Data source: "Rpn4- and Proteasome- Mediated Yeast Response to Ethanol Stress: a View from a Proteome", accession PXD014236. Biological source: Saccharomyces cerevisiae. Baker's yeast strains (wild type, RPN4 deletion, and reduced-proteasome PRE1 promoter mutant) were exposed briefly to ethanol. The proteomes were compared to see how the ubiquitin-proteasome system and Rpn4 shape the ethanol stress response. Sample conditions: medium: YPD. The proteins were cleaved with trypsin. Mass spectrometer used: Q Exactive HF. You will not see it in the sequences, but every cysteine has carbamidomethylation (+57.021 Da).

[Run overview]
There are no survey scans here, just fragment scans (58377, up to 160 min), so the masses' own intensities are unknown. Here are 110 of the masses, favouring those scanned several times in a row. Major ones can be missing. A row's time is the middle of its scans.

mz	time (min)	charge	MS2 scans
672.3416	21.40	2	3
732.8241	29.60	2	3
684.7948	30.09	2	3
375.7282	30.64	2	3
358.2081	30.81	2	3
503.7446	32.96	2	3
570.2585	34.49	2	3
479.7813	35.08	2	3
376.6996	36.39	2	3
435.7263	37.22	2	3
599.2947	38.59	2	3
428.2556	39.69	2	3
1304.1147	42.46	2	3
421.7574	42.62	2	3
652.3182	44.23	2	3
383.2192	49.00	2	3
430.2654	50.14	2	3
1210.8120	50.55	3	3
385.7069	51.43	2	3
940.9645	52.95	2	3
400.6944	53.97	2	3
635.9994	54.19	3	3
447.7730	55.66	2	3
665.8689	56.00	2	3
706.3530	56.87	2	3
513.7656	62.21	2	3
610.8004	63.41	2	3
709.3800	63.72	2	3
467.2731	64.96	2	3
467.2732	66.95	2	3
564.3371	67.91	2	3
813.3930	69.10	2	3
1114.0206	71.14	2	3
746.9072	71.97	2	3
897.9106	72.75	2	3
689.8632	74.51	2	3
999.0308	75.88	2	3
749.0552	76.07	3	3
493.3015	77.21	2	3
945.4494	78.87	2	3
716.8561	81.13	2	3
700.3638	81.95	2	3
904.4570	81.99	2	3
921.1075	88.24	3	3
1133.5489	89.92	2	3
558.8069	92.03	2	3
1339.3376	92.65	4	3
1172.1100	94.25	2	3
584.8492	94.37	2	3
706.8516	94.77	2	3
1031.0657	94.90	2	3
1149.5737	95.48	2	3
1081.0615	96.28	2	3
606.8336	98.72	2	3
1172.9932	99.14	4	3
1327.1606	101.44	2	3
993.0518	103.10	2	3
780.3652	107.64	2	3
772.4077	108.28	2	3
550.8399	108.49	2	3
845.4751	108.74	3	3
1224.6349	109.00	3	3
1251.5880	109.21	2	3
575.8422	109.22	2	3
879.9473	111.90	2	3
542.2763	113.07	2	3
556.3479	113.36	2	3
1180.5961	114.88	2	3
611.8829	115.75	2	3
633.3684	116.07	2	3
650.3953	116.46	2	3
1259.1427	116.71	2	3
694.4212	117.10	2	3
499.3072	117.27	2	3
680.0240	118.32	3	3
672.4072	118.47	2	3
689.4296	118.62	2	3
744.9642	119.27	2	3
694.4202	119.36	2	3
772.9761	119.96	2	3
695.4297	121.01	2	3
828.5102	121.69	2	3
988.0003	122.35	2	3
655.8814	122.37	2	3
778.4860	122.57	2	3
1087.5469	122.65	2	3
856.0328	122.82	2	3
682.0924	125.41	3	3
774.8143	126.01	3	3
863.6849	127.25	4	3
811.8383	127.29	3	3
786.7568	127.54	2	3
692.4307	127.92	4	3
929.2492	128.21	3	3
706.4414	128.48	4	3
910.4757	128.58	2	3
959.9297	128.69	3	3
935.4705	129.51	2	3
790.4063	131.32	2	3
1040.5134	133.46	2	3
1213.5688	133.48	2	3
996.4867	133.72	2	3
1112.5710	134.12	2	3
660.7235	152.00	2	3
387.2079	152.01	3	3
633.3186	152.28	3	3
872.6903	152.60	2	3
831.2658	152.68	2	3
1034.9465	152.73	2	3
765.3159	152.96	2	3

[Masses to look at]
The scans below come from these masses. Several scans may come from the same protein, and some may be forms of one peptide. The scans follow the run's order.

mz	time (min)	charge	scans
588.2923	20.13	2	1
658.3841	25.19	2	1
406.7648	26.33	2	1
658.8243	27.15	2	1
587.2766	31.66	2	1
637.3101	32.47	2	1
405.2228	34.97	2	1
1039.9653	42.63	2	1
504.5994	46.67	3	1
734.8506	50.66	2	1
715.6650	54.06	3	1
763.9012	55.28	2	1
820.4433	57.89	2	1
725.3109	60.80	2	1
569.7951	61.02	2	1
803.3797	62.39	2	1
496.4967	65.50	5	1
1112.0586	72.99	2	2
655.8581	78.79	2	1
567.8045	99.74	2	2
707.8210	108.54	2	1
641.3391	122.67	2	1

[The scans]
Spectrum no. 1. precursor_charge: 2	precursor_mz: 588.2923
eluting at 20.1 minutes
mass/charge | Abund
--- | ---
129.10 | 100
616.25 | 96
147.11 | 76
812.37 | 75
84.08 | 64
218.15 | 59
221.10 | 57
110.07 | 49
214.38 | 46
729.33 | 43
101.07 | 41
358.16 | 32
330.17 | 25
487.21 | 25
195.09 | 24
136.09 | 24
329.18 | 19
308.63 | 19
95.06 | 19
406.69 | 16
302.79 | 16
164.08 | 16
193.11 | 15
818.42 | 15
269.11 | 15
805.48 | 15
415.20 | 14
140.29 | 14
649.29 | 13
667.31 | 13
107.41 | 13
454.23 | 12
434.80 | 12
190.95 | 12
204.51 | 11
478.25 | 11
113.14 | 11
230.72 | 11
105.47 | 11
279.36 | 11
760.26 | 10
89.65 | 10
Peptide call: no peptide assigned

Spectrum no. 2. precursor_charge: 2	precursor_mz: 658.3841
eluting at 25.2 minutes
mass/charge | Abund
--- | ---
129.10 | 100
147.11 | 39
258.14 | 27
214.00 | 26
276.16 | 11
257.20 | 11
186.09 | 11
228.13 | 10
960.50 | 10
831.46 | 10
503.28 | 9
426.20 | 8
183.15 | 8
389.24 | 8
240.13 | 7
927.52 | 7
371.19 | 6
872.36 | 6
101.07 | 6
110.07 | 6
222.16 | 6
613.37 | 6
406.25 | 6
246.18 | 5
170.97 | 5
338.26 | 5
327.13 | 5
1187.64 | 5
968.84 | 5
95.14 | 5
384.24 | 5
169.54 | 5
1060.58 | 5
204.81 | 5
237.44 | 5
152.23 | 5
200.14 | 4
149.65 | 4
Peptide call: KKVEQSLNLEK
Est. probability: 99%
From: Small glutamine-rich tetratricopeptide repeat-containing protein 2 (SGT2, Q12118)
Identified fragments: 101.07 immonium Q, 129.10 y1-H2O, 147.11 y1, 257.20 b2, 258.14 y2-H2O, 276.16 y2, 338.26 b3-H2O, 389.24 y3, 503.28 y4, 613.37 b5, 831.46 y7, 927.52 b8, 960.50 y8

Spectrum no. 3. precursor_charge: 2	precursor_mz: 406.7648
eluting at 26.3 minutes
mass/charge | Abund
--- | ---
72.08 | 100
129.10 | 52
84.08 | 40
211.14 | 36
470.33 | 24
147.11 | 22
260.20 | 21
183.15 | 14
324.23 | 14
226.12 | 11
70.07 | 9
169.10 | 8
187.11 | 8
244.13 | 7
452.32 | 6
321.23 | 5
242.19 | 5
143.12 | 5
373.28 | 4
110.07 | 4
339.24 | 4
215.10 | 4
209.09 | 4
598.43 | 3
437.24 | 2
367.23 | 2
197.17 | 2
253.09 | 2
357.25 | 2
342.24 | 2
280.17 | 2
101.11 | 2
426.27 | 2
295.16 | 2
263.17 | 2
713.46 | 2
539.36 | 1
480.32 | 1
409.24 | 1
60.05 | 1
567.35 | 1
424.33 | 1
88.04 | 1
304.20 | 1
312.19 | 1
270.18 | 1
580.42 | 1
Peptide call: VDKPLLK
Est. probability: 99%
From: Large ribosomal subunit protein uL2B (RPL2B, P0CX46)
Identified fragments: 70.07 immonium P, 72.08 immonium V, 84.08 immonium K-NH3, 88.04 immonium D, 101.11 immonium K, 129.10 y1-H2O, 147.11 y1, 183.15 internal-PL-CO, 187.11 a2, 211.14 internal-PL, 215.10 b2, 242.19 y2-H2O, 244.13 internal-DK, 260.20 y2, 324.23 internal-PLL, 339.24 internal-KPL, 373.28 y3, 452.32 y4-H2O, 470.33 y4, 598.43 y5, 713.46 y6

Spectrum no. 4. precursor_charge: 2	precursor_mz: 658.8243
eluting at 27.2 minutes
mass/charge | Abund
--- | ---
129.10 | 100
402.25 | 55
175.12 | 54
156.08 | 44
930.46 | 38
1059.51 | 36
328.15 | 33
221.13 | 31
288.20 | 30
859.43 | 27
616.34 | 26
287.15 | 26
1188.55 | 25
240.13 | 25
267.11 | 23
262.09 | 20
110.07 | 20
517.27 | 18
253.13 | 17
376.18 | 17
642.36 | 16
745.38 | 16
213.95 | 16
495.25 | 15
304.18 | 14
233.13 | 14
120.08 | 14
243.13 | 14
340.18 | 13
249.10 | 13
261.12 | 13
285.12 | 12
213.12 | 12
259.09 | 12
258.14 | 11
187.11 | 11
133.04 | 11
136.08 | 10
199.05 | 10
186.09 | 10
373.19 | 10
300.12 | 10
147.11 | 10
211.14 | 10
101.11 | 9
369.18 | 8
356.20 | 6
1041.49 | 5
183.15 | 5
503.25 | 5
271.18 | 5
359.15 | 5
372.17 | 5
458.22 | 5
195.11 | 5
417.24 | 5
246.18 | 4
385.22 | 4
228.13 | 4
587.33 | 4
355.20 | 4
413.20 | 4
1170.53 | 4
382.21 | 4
Peptide call: KEEANEVDNLR
Est. probability: 99%
From: Actin cytoskeleton-regulatory complex protein END3 (END3, P39013)
Identified fragments: 101.11 a1, 175.12 y1, 240.13 b2-H2O, 258.14 b2, 271.18 y2-NH3, 288.20 y2, 369.18 b3-H2O, 385.22 y3-NH3, 402.25 y3, 458.22 b4, 517.27 y4, 616.34 y5, 745.38 y6, 859.43 y7, 930.46 y8, 1041.49 y9-H2O, 1059.51 y9, 1170.53 y10-H2O, 1188.55 y10

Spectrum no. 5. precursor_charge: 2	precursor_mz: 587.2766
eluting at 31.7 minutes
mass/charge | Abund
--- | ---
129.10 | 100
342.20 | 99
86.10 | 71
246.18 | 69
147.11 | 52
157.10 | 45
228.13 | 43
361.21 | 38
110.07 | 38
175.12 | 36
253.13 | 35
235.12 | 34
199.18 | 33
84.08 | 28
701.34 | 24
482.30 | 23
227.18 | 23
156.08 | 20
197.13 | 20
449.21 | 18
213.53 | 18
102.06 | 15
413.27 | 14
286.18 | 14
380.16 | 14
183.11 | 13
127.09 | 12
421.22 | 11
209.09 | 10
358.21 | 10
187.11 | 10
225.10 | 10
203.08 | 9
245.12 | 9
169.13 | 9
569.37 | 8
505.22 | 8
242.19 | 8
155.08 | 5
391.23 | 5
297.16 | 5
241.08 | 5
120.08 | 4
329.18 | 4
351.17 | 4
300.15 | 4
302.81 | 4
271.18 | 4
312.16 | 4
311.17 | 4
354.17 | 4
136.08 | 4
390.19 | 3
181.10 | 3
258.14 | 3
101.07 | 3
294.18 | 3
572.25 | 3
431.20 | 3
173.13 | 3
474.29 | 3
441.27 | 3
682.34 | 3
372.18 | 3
Peptide call: GVAMNPVDHPH
Est. probability: 99%
From: Large ribosomal subunit protein uL2B (RPL2B, P0CX46)
Identified fragments: 110.07 immonium H, 129.10 a2, 156.08 y1, 157.10 b2, 228.13 b3, 235.12 y2-H2O, 253.13 y2, 311.17 internal-NPV, 312.16 internal-PVD, 351.17 y6 2+, 372.18 y3-H2O, 390.19 y3, 449.21 internal-PVDH, 505.22 y4, 701.34 y6

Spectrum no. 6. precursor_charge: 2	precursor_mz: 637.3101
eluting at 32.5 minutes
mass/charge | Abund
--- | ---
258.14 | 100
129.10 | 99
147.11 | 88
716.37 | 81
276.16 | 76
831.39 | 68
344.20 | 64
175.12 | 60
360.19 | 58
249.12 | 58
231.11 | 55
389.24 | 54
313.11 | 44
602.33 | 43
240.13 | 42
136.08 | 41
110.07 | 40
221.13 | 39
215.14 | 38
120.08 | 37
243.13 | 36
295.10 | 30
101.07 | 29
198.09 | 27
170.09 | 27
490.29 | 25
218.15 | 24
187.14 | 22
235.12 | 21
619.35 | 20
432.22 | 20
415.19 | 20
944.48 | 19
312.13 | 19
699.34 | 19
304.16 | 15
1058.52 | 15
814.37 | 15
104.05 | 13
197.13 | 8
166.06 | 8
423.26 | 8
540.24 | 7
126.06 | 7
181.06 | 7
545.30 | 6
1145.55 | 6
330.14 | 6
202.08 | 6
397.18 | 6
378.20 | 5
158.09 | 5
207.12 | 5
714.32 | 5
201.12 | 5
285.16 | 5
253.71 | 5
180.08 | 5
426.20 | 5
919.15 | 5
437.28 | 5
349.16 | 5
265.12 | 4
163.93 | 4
Peptide call: QSNLDNGLQER
Est. probability: 99%
From: Nucleotide exchange factor SIL1 (SIL1, Q08199)
Identified fragments: 101.07 a1, 158.09 y1-NH3, 175.12 y1, 198.09 b2-H2O, 285.16 internal-NGL, 304.16 y2, 312.13 b3-H2O, 313.11 b3-NH3, 330.14 b3, 415.19 y3-NH3, 426.20 b4-NH3, 432.22 y3, 540.24 b5-H2O, 545.30 y4, 602.33 y5, 699.34 y6-NH3, 716.37 y6, 814.37 y7-NH3, 831.39 y7, 944.48 y8, 1058.52 y9, 1145.55 y10

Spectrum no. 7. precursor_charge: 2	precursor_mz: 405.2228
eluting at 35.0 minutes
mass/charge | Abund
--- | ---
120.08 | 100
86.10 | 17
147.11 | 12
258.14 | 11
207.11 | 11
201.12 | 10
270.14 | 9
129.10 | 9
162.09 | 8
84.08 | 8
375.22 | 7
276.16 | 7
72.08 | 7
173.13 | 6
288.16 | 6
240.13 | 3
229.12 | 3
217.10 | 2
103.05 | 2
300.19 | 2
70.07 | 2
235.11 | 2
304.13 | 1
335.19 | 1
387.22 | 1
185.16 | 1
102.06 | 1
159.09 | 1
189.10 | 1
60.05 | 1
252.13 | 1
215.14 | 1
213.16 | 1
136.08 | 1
Peptide call: FSSIVEK
Est. probability: 90%
From: Small glutamine-rich tetratricopeptide repeat-containing protein 2 (SGT2, Q12118)
Identified fragments: 60.05 immonium S, 72.08 immonium V, 84.08 immonium K-NH3, 86.10 immonium L/I, 102.06 immonium E, 120.08 immonium F, 129.10 y1-H2O, 147.11 y1, 173.13 internal-SI-CO, 185.16 internal-IV-CO, 201.12 internal-SI, 207.11 a2, 213.16 internal-IV, 217.10 b2-H2O, 229.12 internal-VE, 235.11 b2, 258.14 y2-H2O, 270.14 internal-SSI-H2O, 276.16 y2, 288.16 internal-SSI, 300.19 internal-SIV, 304.13 b3-H2O, 375.22 y3, 387.22 internal-SSIV

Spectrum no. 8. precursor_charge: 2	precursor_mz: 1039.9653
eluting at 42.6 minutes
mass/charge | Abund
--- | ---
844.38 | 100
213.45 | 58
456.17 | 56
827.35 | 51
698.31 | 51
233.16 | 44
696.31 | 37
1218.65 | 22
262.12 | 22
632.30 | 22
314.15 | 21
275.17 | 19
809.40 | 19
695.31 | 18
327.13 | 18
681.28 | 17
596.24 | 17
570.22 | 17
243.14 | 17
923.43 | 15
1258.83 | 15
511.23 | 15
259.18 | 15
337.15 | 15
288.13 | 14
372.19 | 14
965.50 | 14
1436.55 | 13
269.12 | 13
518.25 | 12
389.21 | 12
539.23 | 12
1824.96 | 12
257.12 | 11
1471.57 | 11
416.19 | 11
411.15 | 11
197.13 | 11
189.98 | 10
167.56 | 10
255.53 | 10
Peptide call: LFGGAGAQSTDETPDNENKQ
Est. probability: 90%
From: Small glutamine-rich tetratricopeptide repeat-containing protein 2 (SGT2, Q12118)
Identified fragments: 233.16 a2, 257.12 internal-GAQ, 262.12 internal-FGG, 275.17 y2, 327.13 internal-PDN, 372.19 y3-NH3, 389.21 y3, 456.17 internal-PDNE, 518.25 y4, 570.22 internal-PDNEN, 632.30 y5, 698.31 internal-PDNENK, 827.35 y7-NH3, 844.38 y7

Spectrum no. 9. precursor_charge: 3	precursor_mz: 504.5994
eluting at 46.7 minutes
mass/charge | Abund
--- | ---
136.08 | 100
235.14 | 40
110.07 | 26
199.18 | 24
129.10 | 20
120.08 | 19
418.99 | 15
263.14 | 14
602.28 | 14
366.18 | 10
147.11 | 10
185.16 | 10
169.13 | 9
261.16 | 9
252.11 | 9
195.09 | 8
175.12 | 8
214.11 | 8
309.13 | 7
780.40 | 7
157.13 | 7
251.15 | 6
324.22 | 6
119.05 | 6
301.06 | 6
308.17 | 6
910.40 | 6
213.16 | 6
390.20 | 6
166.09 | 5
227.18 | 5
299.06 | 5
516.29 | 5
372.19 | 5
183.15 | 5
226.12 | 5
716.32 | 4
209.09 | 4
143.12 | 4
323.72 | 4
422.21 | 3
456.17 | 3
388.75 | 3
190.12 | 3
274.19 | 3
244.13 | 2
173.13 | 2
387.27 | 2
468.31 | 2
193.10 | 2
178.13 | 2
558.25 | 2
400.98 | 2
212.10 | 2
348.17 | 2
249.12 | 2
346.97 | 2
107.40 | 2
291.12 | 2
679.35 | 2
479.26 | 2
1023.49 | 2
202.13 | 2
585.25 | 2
Peptide call: YVIIIGHNPDENK
Est. probability: 99%
From: Large ribosomal subunit protein uL2B (RPL2B, P0CX46)
Identified fragments: 110.07 immonium H, 129.10 y1-H2O, 136.08 immonium Y, 147.11 y1, 185.16 internal-VI-CO, 195.09 internal-GH, 199.18 internal-II-CO, 212.10 internal-NP, 213.16 internal-VI, 227.18 internal-II, 235.14 a2, 244.13 y2-NH3, 252.11 internal-HN, 261.16 y2, 263.14 b2, 308.17 internal-IGH, 309.13 internal-GHN, 372.19 y3-H2O, 390.20 y3, 422.21 internal-IGHN, 456.17 internal-NPDE, 585.25 y5-NH3, 602.28 y5, 716.32 y6, 910.40 y8, 1023.49 y9

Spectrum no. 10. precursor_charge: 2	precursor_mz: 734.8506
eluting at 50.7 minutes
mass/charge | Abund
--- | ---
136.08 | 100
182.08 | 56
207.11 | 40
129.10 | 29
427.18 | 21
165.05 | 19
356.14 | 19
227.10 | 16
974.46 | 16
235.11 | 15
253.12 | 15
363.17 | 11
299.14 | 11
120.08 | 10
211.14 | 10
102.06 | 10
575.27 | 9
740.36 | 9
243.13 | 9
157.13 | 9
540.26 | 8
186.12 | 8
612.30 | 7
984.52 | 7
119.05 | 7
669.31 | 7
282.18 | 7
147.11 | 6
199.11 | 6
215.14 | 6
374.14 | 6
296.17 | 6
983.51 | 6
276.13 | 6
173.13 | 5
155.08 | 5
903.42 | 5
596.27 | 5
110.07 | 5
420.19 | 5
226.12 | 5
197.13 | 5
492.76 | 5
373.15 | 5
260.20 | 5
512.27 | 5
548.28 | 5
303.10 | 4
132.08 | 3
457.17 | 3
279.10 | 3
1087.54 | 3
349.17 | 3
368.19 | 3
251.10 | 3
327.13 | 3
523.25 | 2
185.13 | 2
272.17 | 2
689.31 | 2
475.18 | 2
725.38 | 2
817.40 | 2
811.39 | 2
Peptide call: YAQGKPEEALEAY
Est. probability: 99%
From: Small glutamine-rich tetratricopeptide repeat-containing protein 2 (SGT2, Q12118)
Identified fragments: 102.06 immonium E, 136.08 immonium Y, 157.13 internal-AL-CO, 182.08 y1, 185.13 internal-AL, 186.12 internal-GK, 199.11 internal-PE-CO, 207.11 a2, 215.14 internal-LE-CO, 227.10 internal-PE, 235.11 b2, 243.13 internal-LE, 253.12 y2, 356.14 internal-PEE, 363.17 b3, 420.19 b4, 427.18 internal-PEEA, 540.26 internal-PEEAL, 548.28 b5, 669.31 internal-PEEALE, 903.42 b8, 974.46 b9, 1087.54 b10

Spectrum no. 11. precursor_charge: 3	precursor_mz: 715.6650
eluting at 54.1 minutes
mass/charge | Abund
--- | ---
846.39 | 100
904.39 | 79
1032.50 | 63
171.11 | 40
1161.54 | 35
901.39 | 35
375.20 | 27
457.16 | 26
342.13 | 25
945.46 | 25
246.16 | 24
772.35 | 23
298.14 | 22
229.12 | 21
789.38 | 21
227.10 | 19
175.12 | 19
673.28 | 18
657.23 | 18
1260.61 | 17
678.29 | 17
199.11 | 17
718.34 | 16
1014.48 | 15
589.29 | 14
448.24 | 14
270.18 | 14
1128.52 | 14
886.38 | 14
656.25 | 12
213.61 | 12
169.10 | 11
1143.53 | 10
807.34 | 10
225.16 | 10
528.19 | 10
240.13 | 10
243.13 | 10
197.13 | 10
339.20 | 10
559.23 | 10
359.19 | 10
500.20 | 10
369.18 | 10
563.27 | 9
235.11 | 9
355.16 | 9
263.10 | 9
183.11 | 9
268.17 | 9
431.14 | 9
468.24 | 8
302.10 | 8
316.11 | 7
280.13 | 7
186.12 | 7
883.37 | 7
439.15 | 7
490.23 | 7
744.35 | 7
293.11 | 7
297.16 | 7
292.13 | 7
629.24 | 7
Peptide call: KDDAENVEINIPEDDAETK
Est. probability: 99%
From: Small glutamine-rich tetratricopeptide repeat-containing protein 2 (SGT2, Q12118)
Identified fragments: 227.10 b2-NH3, 302.10 internal-DDA, 316.11 internal-DAE, 342.13 b3-NH3, 359.19 y3-H2O, 431.14 internal-DDAE, 448.24 y4, 457.16 internal-PEDD, 528.19 internal-PEDDA, 559.23 b5, 563.27 y5, 656.25 b6-NH3, 657.23 internal-PEDDAE, 673.28 b6, 678.29 y6, 744.35 a7, 772.35 b7, 807.34 y7, 883.37 b8-H2O, 886.38 y8-H2O, 901.39 b8, 904.39 y8, 1014.48 b9, 1128.52 b10

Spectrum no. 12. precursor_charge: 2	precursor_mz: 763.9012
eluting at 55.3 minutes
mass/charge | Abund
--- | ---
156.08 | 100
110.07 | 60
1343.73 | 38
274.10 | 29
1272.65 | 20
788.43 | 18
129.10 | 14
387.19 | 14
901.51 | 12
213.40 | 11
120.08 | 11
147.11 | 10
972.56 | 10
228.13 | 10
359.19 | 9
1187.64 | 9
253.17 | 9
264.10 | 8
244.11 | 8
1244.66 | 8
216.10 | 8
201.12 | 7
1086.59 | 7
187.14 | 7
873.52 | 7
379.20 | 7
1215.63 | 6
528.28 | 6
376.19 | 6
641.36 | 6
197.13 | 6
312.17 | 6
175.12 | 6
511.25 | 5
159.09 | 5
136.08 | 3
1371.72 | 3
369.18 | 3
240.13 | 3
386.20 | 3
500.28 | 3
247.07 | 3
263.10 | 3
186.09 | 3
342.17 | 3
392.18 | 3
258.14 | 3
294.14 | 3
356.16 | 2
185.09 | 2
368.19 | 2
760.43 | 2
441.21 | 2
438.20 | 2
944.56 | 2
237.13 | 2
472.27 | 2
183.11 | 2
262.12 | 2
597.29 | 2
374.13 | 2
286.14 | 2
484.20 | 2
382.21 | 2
Peptide call: LREEIFIANEGVH
Est. probability: 99%
From: Large ribosomal subunit protein uL2B (RPL2B, P0CX46)
Identified fragments: 110.07 immonium H, 120.08 immonium F, 156.08 y1, 186.09 internal-AN, 237.13 y2-H2O, 253.17 b2-NH3, 286.14 internal-EGV, 312.17 y3, 382.21 b3-NH3, 386.20 b6-NH3 2+, 441.21 y4, 511.25 b4-NH3, 528.28 b4, 641.36 b5, 760.43 a6, 788.43 b6, 873.52 a7, 901.51 b7, 1086.59 b9, 1187.64 a10, 1215.63 b10, 1244.66 a11, 1272.65 b11, 1343.73 a12, 1371.72 b12

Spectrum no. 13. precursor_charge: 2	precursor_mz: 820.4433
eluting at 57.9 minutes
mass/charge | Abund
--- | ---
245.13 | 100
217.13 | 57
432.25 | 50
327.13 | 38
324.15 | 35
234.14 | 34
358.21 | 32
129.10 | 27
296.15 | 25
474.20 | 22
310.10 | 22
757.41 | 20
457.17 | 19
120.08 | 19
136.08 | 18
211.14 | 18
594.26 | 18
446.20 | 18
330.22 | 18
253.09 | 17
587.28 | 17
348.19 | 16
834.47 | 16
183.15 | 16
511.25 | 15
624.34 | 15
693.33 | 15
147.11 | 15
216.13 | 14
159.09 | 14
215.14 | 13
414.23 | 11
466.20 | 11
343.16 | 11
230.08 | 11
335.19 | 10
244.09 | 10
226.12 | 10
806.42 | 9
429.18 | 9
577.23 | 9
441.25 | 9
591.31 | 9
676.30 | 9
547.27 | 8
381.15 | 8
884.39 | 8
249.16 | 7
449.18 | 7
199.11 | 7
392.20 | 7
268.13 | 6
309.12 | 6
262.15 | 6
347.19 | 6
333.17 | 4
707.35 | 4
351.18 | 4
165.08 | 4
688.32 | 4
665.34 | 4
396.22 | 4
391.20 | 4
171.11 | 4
Peptide call: VNHDQVLPILYNSK
Est. probability: 99%
From: Actin cytoskeleton-regulatory complex protein END3 (END3, P39013)
Identified fragments: 129.10 y1-H2O, 136.08 immonium Y, 147.11 y1, 216.13 y2-H2O, 234.14 y2, 333.17 b3-H2O, 343.16 internal-DQV, 348.19 y3, 351.18 b3, 381.15 internal-HDQ, 391.20 internal-LYN, 449.18 b4-NH3, 466.20 b4, 511.25 y4, 577.23 b5-NH3, 594.26 b5, 624.34 y5, 665.34 a6, 676.30 b6-NH3, 693.33 b6, 806.42 b7, 834.47 y7

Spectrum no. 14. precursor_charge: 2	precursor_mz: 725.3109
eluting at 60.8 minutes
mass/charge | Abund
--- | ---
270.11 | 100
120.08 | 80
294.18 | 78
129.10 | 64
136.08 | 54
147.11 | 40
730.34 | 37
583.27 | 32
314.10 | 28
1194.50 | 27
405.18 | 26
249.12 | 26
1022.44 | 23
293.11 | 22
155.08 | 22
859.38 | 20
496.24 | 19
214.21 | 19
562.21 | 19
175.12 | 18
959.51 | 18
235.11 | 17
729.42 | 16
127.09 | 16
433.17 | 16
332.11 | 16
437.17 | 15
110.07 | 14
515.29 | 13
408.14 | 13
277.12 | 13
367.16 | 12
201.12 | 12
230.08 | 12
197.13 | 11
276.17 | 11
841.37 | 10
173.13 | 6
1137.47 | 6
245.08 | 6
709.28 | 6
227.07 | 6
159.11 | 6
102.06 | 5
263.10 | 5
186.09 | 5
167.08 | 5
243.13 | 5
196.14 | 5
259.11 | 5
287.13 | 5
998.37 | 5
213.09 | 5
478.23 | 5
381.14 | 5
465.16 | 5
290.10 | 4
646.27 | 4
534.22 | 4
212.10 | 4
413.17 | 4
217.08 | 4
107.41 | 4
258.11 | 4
Peptide call: ASPGDYEFSSDFK
Est. probability: 99%
From: Nucleotide exchange factor SIL1 (SIL1, Q08199)
Identified fragments: 102.06 immonium E, 120.08 immonium F, 129.10 y1-H2O, 136.08 immonium Y, 147.11 y1, 270.11 internal-PGD, 276.17 y2-H2O, 290.10 internal-SSD, 294.18 y2, 408.14 internal-DYE, 433.17 internal-PGDY, 437.17 internal-FSSD, 465.16 internal-GDYE, 478.23 y4-H2O, 496.24 y4, 562.21 internal-PGDYE, 583.27 y5, 646.27 y11 2+, 709.28 internal-PGDYEF, 730.34 y6, 841.37 y7-H2O, 859.38 y7, 1022.44 y8, 1137.47 y9, 1194.50 y10

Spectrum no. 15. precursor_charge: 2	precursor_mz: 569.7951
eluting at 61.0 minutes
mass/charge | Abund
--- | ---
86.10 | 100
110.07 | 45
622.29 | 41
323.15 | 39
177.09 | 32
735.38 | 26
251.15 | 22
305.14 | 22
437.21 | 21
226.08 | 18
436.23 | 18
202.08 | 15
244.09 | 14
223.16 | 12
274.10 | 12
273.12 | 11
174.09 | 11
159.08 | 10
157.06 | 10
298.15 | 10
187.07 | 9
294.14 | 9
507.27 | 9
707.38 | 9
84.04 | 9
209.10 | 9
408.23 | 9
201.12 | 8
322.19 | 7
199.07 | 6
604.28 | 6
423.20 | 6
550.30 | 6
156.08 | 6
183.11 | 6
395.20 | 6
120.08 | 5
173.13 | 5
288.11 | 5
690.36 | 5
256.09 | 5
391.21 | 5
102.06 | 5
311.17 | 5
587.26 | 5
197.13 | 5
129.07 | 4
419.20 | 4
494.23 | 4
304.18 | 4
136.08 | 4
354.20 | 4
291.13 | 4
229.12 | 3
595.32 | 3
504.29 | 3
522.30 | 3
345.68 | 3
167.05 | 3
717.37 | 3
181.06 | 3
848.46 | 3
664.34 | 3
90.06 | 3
Peptide call: GQHLADILNSA
Est. probability: 99%
From: Small glutamine-rich tetratricopeptide repeat-containing protein 2 (SGT2, Q12118)
Identified fragments: 84.04 immonium Q-NH3, 86.10 immonium L/I, 90.06 y1, 110.07 immonium H, 159.08 y2-H2O, 174.09 internal-NS-CO, 177.09 y2, 187.07 internal-AD, 201.12 internal-DI-CO, 202.08 internal-NS, 223.16 internal-HL-CO, 229.12 internal-DI, 251.15 internal-HL, 273.12 y3-H2O, 274.10 y3-NH3, 291.13 y3, 305.14 b3-H2O, 322.19 internal-HLA, 323.15 b3, 408.23 a4, 419.20 b4-NH3, 436.23 b4, 437.21 internal-HLAD, 507.27 b5, 604.28 b6-H2O, 622.29 b6, 707.38 a7, 717.37 b7-H2O, 735.38 b7, 848.46 b8

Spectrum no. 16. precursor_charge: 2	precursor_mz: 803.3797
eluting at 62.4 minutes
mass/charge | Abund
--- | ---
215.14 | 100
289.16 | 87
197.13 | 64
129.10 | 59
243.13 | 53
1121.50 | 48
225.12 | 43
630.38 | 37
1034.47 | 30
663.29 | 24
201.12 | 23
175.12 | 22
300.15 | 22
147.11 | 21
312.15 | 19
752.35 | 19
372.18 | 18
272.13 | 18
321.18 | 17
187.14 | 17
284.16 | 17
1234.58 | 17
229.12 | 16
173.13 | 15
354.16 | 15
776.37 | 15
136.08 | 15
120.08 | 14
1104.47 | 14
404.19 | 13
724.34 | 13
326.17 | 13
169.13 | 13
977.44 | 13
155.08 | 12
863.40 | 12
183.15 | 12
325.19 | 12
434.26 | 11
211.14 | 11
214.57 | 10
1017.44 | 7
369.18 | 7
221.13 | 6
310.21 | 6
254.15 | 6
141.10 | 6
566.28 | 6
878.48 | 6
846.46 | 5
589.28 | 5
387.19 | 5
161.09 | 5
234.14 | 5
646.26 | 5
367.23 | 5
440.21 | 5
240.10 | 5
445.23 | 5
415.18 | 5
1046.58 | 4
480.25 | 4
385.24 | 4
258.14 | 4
Peptide call: ELEISGNSICVDNR
Est. probability: 99%
From: Nucleotide exchange factor SIL1 (SIL1, Q08199)
Identified fragments: 173.13 internal-IS-CO, 175.12 y1, 201.12 internal-IS, 215.14 a2, 225.12 b2-H2O, 243.13 b2, 258.14 internal-ISG, 272.13 y2-NH3, 289.16 y2, 354.16 b3-H2O, 372.18 b3, 387.19 internal-EISG, 404.19 y3, 646.26 y5-NH3, 663.29 y5, 776.37 y6, 863.40 y7, 977.44 y8, 1017.44 y9-NH3, 1034.47 y9, 1104.47 y10-NH3, 1121.50 y10, 1234.58 y11

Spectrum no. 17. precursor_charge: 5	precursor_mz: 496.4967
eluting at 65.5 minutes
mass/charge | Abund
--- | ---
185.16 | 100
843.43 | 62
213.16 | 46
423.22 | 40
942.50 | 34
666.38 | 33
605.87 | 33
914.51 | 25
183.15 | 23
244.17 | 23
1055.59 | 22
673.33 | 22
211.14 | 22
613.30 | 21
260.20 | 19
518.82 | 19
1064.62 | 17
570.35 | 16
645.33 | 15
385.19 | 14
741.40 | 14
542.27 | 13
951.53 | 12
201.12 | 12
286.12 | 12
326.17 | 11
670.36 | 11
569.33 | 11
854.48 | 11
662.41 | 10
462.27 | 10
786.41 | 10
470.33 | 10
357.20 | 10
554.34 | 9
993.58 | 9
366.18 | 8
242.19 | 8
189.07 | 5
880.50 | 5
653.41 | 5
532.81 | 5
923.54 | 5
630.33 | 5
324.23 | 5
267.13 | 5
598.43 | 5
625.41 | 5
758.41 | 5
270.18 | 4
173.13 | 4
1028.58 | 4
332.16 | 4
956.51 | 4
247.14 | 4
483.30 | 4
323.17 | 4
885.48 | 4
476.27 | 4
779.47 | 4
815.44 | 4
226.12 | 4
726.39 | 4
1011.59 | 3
Peptide call: VISSDARGVIGVIAGGGRVDKPLLK as its M+1 isotope
Est. probability: 90%
From: Large ribosomal subunit protein uL2B (RPL2B, P0CX46)
Identified fragments: 185.16 a2, 213.16 b2, 242.19 y2-H2O, 260.20 y2, 270.18 internal-GVI, 324.23 internal-PLL, 470.33 y4, 570.35 y11 2+, 598.43 y5, 605.87 y12 2+, 653.41 y13-H2O 2+, 662.41 y13 2+, 758.41 a8, 786.41 b8, 885.48 b9, 1055.59 b11

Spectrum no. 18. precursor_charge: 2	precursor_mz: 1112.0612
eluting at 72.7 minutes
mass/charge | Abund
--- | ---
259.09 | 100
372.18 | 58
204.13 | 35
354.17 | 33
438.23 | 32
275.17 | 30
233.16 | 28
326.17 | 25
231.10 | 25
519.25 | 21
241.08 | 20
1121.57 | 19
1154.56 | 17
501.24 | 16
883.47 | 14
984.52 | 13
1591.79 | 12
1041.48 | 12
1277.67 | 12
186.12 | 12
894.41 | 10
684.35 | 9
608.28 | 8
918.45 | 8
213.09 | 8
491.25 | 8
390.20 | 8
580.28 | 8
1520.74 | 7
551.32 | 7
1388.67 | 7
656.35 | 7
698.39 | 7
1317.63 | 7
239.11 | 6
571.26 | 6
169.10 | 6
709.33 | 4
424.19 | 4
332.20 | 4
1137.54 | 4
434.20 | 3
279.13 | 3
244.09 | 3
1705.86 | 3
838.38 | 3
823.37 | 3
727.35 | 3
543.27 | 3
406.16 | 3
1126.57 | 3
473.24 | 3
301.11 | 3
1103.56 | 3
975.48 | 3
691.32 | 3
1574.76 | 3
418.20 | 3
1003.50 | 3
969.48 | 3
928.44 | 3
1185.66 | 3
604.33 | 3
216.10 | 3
Peptide call: EEIFIANEGVHTGQFIYAGK
Est. probability: 99%
From: Large ribosomal subunit protein uL2B (RPL2B, P0CX46)
Identified fragments: 186.12 y2-H2O, 204.13 y2, 216.10 internal-NE-CO, 231.10 a2, 239.11 internal-HT, 241.08 b2-H2O, 244.09 internal-NE, 259.09 b2, 275.17 y3, 301.11 internal-NEG, 332.20 internal-FIA, 354.17 b3-H2O, 372.18 b3, 390.20 internal-EIF, 424.19 internal-HTGQ, 434.20 internal-TGQF, 438.23 y4, 491.25 a4, 501.24 b4-H2O, 519.25 b4, 551.32 y5, 698.39 y6, 883.47 y8, 928.44 b8-H2O, 984.52 y9, 1121.57 y10, 1277.67 y12, 1520.74 y14, 1574.76 y15-NH3, 1591.79 y15

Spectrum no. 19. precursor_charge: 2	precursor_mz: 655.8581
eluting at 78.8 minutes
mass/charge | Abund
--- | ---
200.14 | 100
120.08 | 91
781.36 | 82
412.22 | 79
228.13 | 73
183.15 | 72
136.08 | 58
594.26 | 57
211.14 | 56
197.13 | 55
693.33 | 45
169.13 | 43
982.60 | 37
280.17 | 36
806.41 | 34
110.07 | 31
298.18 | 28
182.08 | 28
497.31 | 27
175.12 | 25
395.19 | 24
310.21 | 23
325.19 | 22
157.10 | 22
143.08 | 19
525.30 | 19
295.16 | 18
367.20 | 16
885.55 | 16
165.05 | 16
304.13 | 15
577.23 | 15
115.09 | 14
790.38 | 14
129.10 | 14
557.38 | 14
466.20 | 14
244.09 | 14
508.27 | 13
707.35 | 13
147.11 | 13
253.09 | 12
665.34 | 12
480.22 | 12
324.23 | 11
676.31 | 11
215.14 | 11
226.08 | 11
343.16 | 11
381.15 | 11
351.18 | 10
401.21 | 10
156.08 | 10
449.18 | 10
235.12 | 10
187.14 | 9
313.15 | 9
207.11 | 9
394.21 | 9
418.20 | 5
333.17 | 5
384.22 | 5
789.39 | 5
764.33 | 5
Relative to scan 13, this peptide measures about 329.17 Da lighter. The peaks in common include that scan's b3, b4, b5, b6 and b7. Moved by the same mass: that scan's y4 to 182.08 (y1 here), y5 to 295.16 (y2 here).
Peptide call: VNHDQVLPILY
Est. probability: 99%
From: Actin cytoskeleton-regulatory complex protein END3 (END3, P39013)
Identified fragments: 110.07 immonium H, 136.08 immonium Y, 182.08 y1, 295.16 y2, 310.21 internal-VLP, 324.23 internal-LPI, 333.17 b3-H2O, 343.16 internal-DQV, 351.18 b3, 381.15 internal-HDQ, 449.18 b4-NH3, 466.20 b4, 480.22 internal-HDQV, 577.23 b5-NH3, 594.26 b5, 665.34 a6, 676.31 b6-NH3, 693.33 b6, 789.39 b7-NH3, 806.41 b7

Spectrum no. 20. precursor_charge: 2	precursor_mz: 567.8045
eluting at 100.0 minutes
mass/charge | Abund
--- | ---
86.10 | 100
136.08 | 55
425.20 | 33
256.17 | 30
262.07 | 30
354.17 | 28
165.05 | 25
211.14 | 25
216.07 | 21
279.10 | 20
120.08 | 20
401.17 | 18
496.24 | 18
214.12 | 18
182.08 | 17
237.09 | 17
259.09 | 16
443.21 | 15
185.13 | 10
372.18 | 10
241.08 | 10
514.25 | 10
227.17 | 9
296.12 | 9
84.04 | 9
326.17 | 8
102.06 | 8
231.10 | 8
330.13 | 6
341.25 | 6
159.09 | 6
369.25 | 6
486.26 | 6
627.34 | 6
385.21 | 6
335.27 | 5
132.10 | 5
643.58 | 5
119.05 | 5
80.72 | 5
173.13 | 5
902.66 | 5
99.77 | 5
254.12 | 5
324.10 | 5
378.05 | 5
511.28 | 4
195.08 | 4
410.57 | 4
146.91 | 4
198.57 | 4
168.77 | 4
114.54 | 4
Peptide call: EEIAALIVNY
Est. probability: 99%
From: Small glutamine-rich tetratricopeptide repeat-containing protein 2 (SGT2, Q12118)
Identified fragments: 84.04 immonium E-H2O, 86.10 immonium L/I, 102.06 a1, 136.08 immonium Y, 182.08 y1, 185.13 internal-IA, 214.12 internal-VN, 227.17 internal-LI, 231.10 a2, 241.08 b2-H2O, 256.17 internal-IAA, 259.09 b2, 279.10 y2-NH3, 296.12 y2, 354.17 b3-H2O, 369.25 internal-IAAL, 372.18 b3, 385.21 internal-EIAA, 425.20 b4-H2O, 443.21 b4, 486.26 a5, 496.24 b5-H2O, 514.25 b5, 627.34 b6

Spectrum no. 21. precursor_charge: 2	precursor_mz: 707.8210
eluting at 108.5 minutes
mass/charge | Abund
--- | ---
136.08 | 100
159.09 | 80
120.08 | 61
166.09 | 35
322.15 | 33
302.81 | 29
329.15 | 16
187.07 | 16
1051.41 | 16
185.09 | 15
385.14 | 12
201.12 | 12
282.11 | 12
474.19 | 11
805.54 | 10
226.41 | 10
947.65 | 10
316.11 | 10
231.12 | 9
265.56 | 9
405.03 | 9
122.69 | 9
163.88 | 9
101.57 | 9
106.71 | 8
Peptide call: DAESAISIDPSYF
Est. probability: 90%
From: Small glutamine-rich tetratricopeptide repeat-containing protein 2 (SGT2, Q12118)
Identified fragments: 120.08 immonium F, 136.08 immonium Y, 166.09 y1, 185.09 internal-PS, 187.07 b2, 201.12 internal-IS, 316.11 b3, 329.15 y2, 385.14 b4-H2O, 474.19 b5

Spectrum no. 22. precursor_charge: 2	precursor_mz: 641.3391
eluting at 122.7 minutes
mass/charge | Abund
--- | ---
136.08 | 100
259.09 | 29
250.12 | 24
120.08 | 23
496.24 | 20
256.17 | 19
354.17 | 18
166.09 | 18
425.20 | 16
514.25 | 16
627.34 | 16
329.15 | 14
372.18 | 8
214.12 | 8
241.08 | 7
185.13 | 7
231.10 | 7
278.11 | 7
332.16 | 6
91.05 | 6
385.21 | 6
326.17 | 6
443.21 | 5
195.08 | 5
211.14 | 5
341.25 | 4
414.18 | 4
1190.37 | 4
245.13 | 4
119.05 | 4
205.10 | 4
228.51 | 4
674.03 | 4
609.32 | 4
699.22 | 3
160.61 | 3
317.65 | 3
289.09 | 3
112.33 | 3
Compared with scan 20, the neutral mass is about 147.07 Da heavier. Recurring here: scan 20's b2, b3, b4, b5 and b6. Shifted by that mass: scan 20's y1 to 329.15 (y2 here).
Peptide call: EEIAALIVNYF
Est. probability: 99%
From: Small glutamine-rich tetratricopeptide repeat-containing protein 2 (SGT2, Q12118)
Identified fragments: 120.08 immonium F, 136.08 immonium Y, 166.09 y1, 185.13 internal-IA, 214.12 internal-VN, 231.10 a2, 241.08 b2-H2O, 250.12 internal-NY-CO, 256.17 internal-IAA, 259.09 b2, 278.11 internal-NY, 329.15 y2, 354.17 b3-H2O, 372.18 b3, 385.21 internal-EIAA, 425.20 b4-H2O, 443.21 b4, 496.24 b5-H2O, 514.25 b5, 609.32 b6-H2O, 627.34 b6

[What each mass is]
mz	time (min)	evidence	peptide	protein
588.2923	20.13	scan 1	unlabelled	-
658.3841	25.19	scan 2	KKVEQSLNLEK	SGT2
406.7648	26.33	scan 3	VDKPLLK	RPL2B
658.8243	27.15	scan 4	KEEANEVDNLR	END3
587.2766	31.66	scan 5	GVAMNPVDHPH	RPL2B
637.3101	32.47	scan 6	QSNLDNGLQER	SIL1
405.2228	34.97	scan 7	FSSIVEK	SGT2
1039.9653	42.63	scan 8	LFGGAGAQSTDETPDNENKQ	SGT2
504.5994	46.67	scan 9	YVIIIGHNPDENK	RPL2B
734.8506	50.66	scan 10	YAQGKPEEALEAY	SGT2
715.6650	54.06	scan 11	KDDAENVEINIPEDDAETK	SGT2
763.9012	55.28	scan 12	LREEIFIANEGVH	RPL2B
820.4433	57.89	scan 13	VNHDQVLPILYNSK	END3
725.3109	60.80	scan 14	ASPGDYEFSSDFK	SIL1
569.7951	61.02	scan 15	GQHLADILNSA	SGT2
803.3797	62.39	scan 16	ELEISGNSICVDNR	SIL1
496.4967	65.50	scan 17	VISSDARGVIGVIAGGGRVDKPLLK as its M+1 isotope	RPL2B
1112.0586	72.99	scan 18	EEIFIANEGVHTGQFIYAGK	RPL2B
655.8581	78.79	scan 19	VNHDQVLPILY	END3
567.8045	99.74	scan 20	EEIAALIVNY	SGT2
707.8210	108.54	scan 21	DAESAISIDPSYF	SGT2
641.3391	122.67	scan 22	EEIAALIVNYF	SGT2

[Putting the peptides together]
- Scans 2, 7, 8, 10, 11, 15, 20, 21 and 22: 9 peptides of Small glutamine-rich tetratricopeptide repeat-containing protein 2 (SGT2, Q12118). These scans cover residues 6-22, 62-72, 81-99, 158-170, 181-193, 217-227 and 327-346 of its 346 residues.
- Scans 3, 5, 9, 12, 17 and 18: 6 peptides of Large ribosomal subunit protein uL2B (RPL2B, P0CX46). These scans cover residues 71-92, 133-145, 157-181 and 201-211 of its 254 residues.
- Scans 4, 13 and 19: 3 peptides of Actin cytoskeleton-regulatory complex protein END3 (END3, P39013). These scans cover residues 26-39 and 238-248 of its 349 residues.
- Scans 6, 14 and 16: 3 peptides of Nucleotide exchange factor SIL1 (SIL1, Q08199). These scans cover residues 43-56, 119-131 and 377-387 of its 421 residues.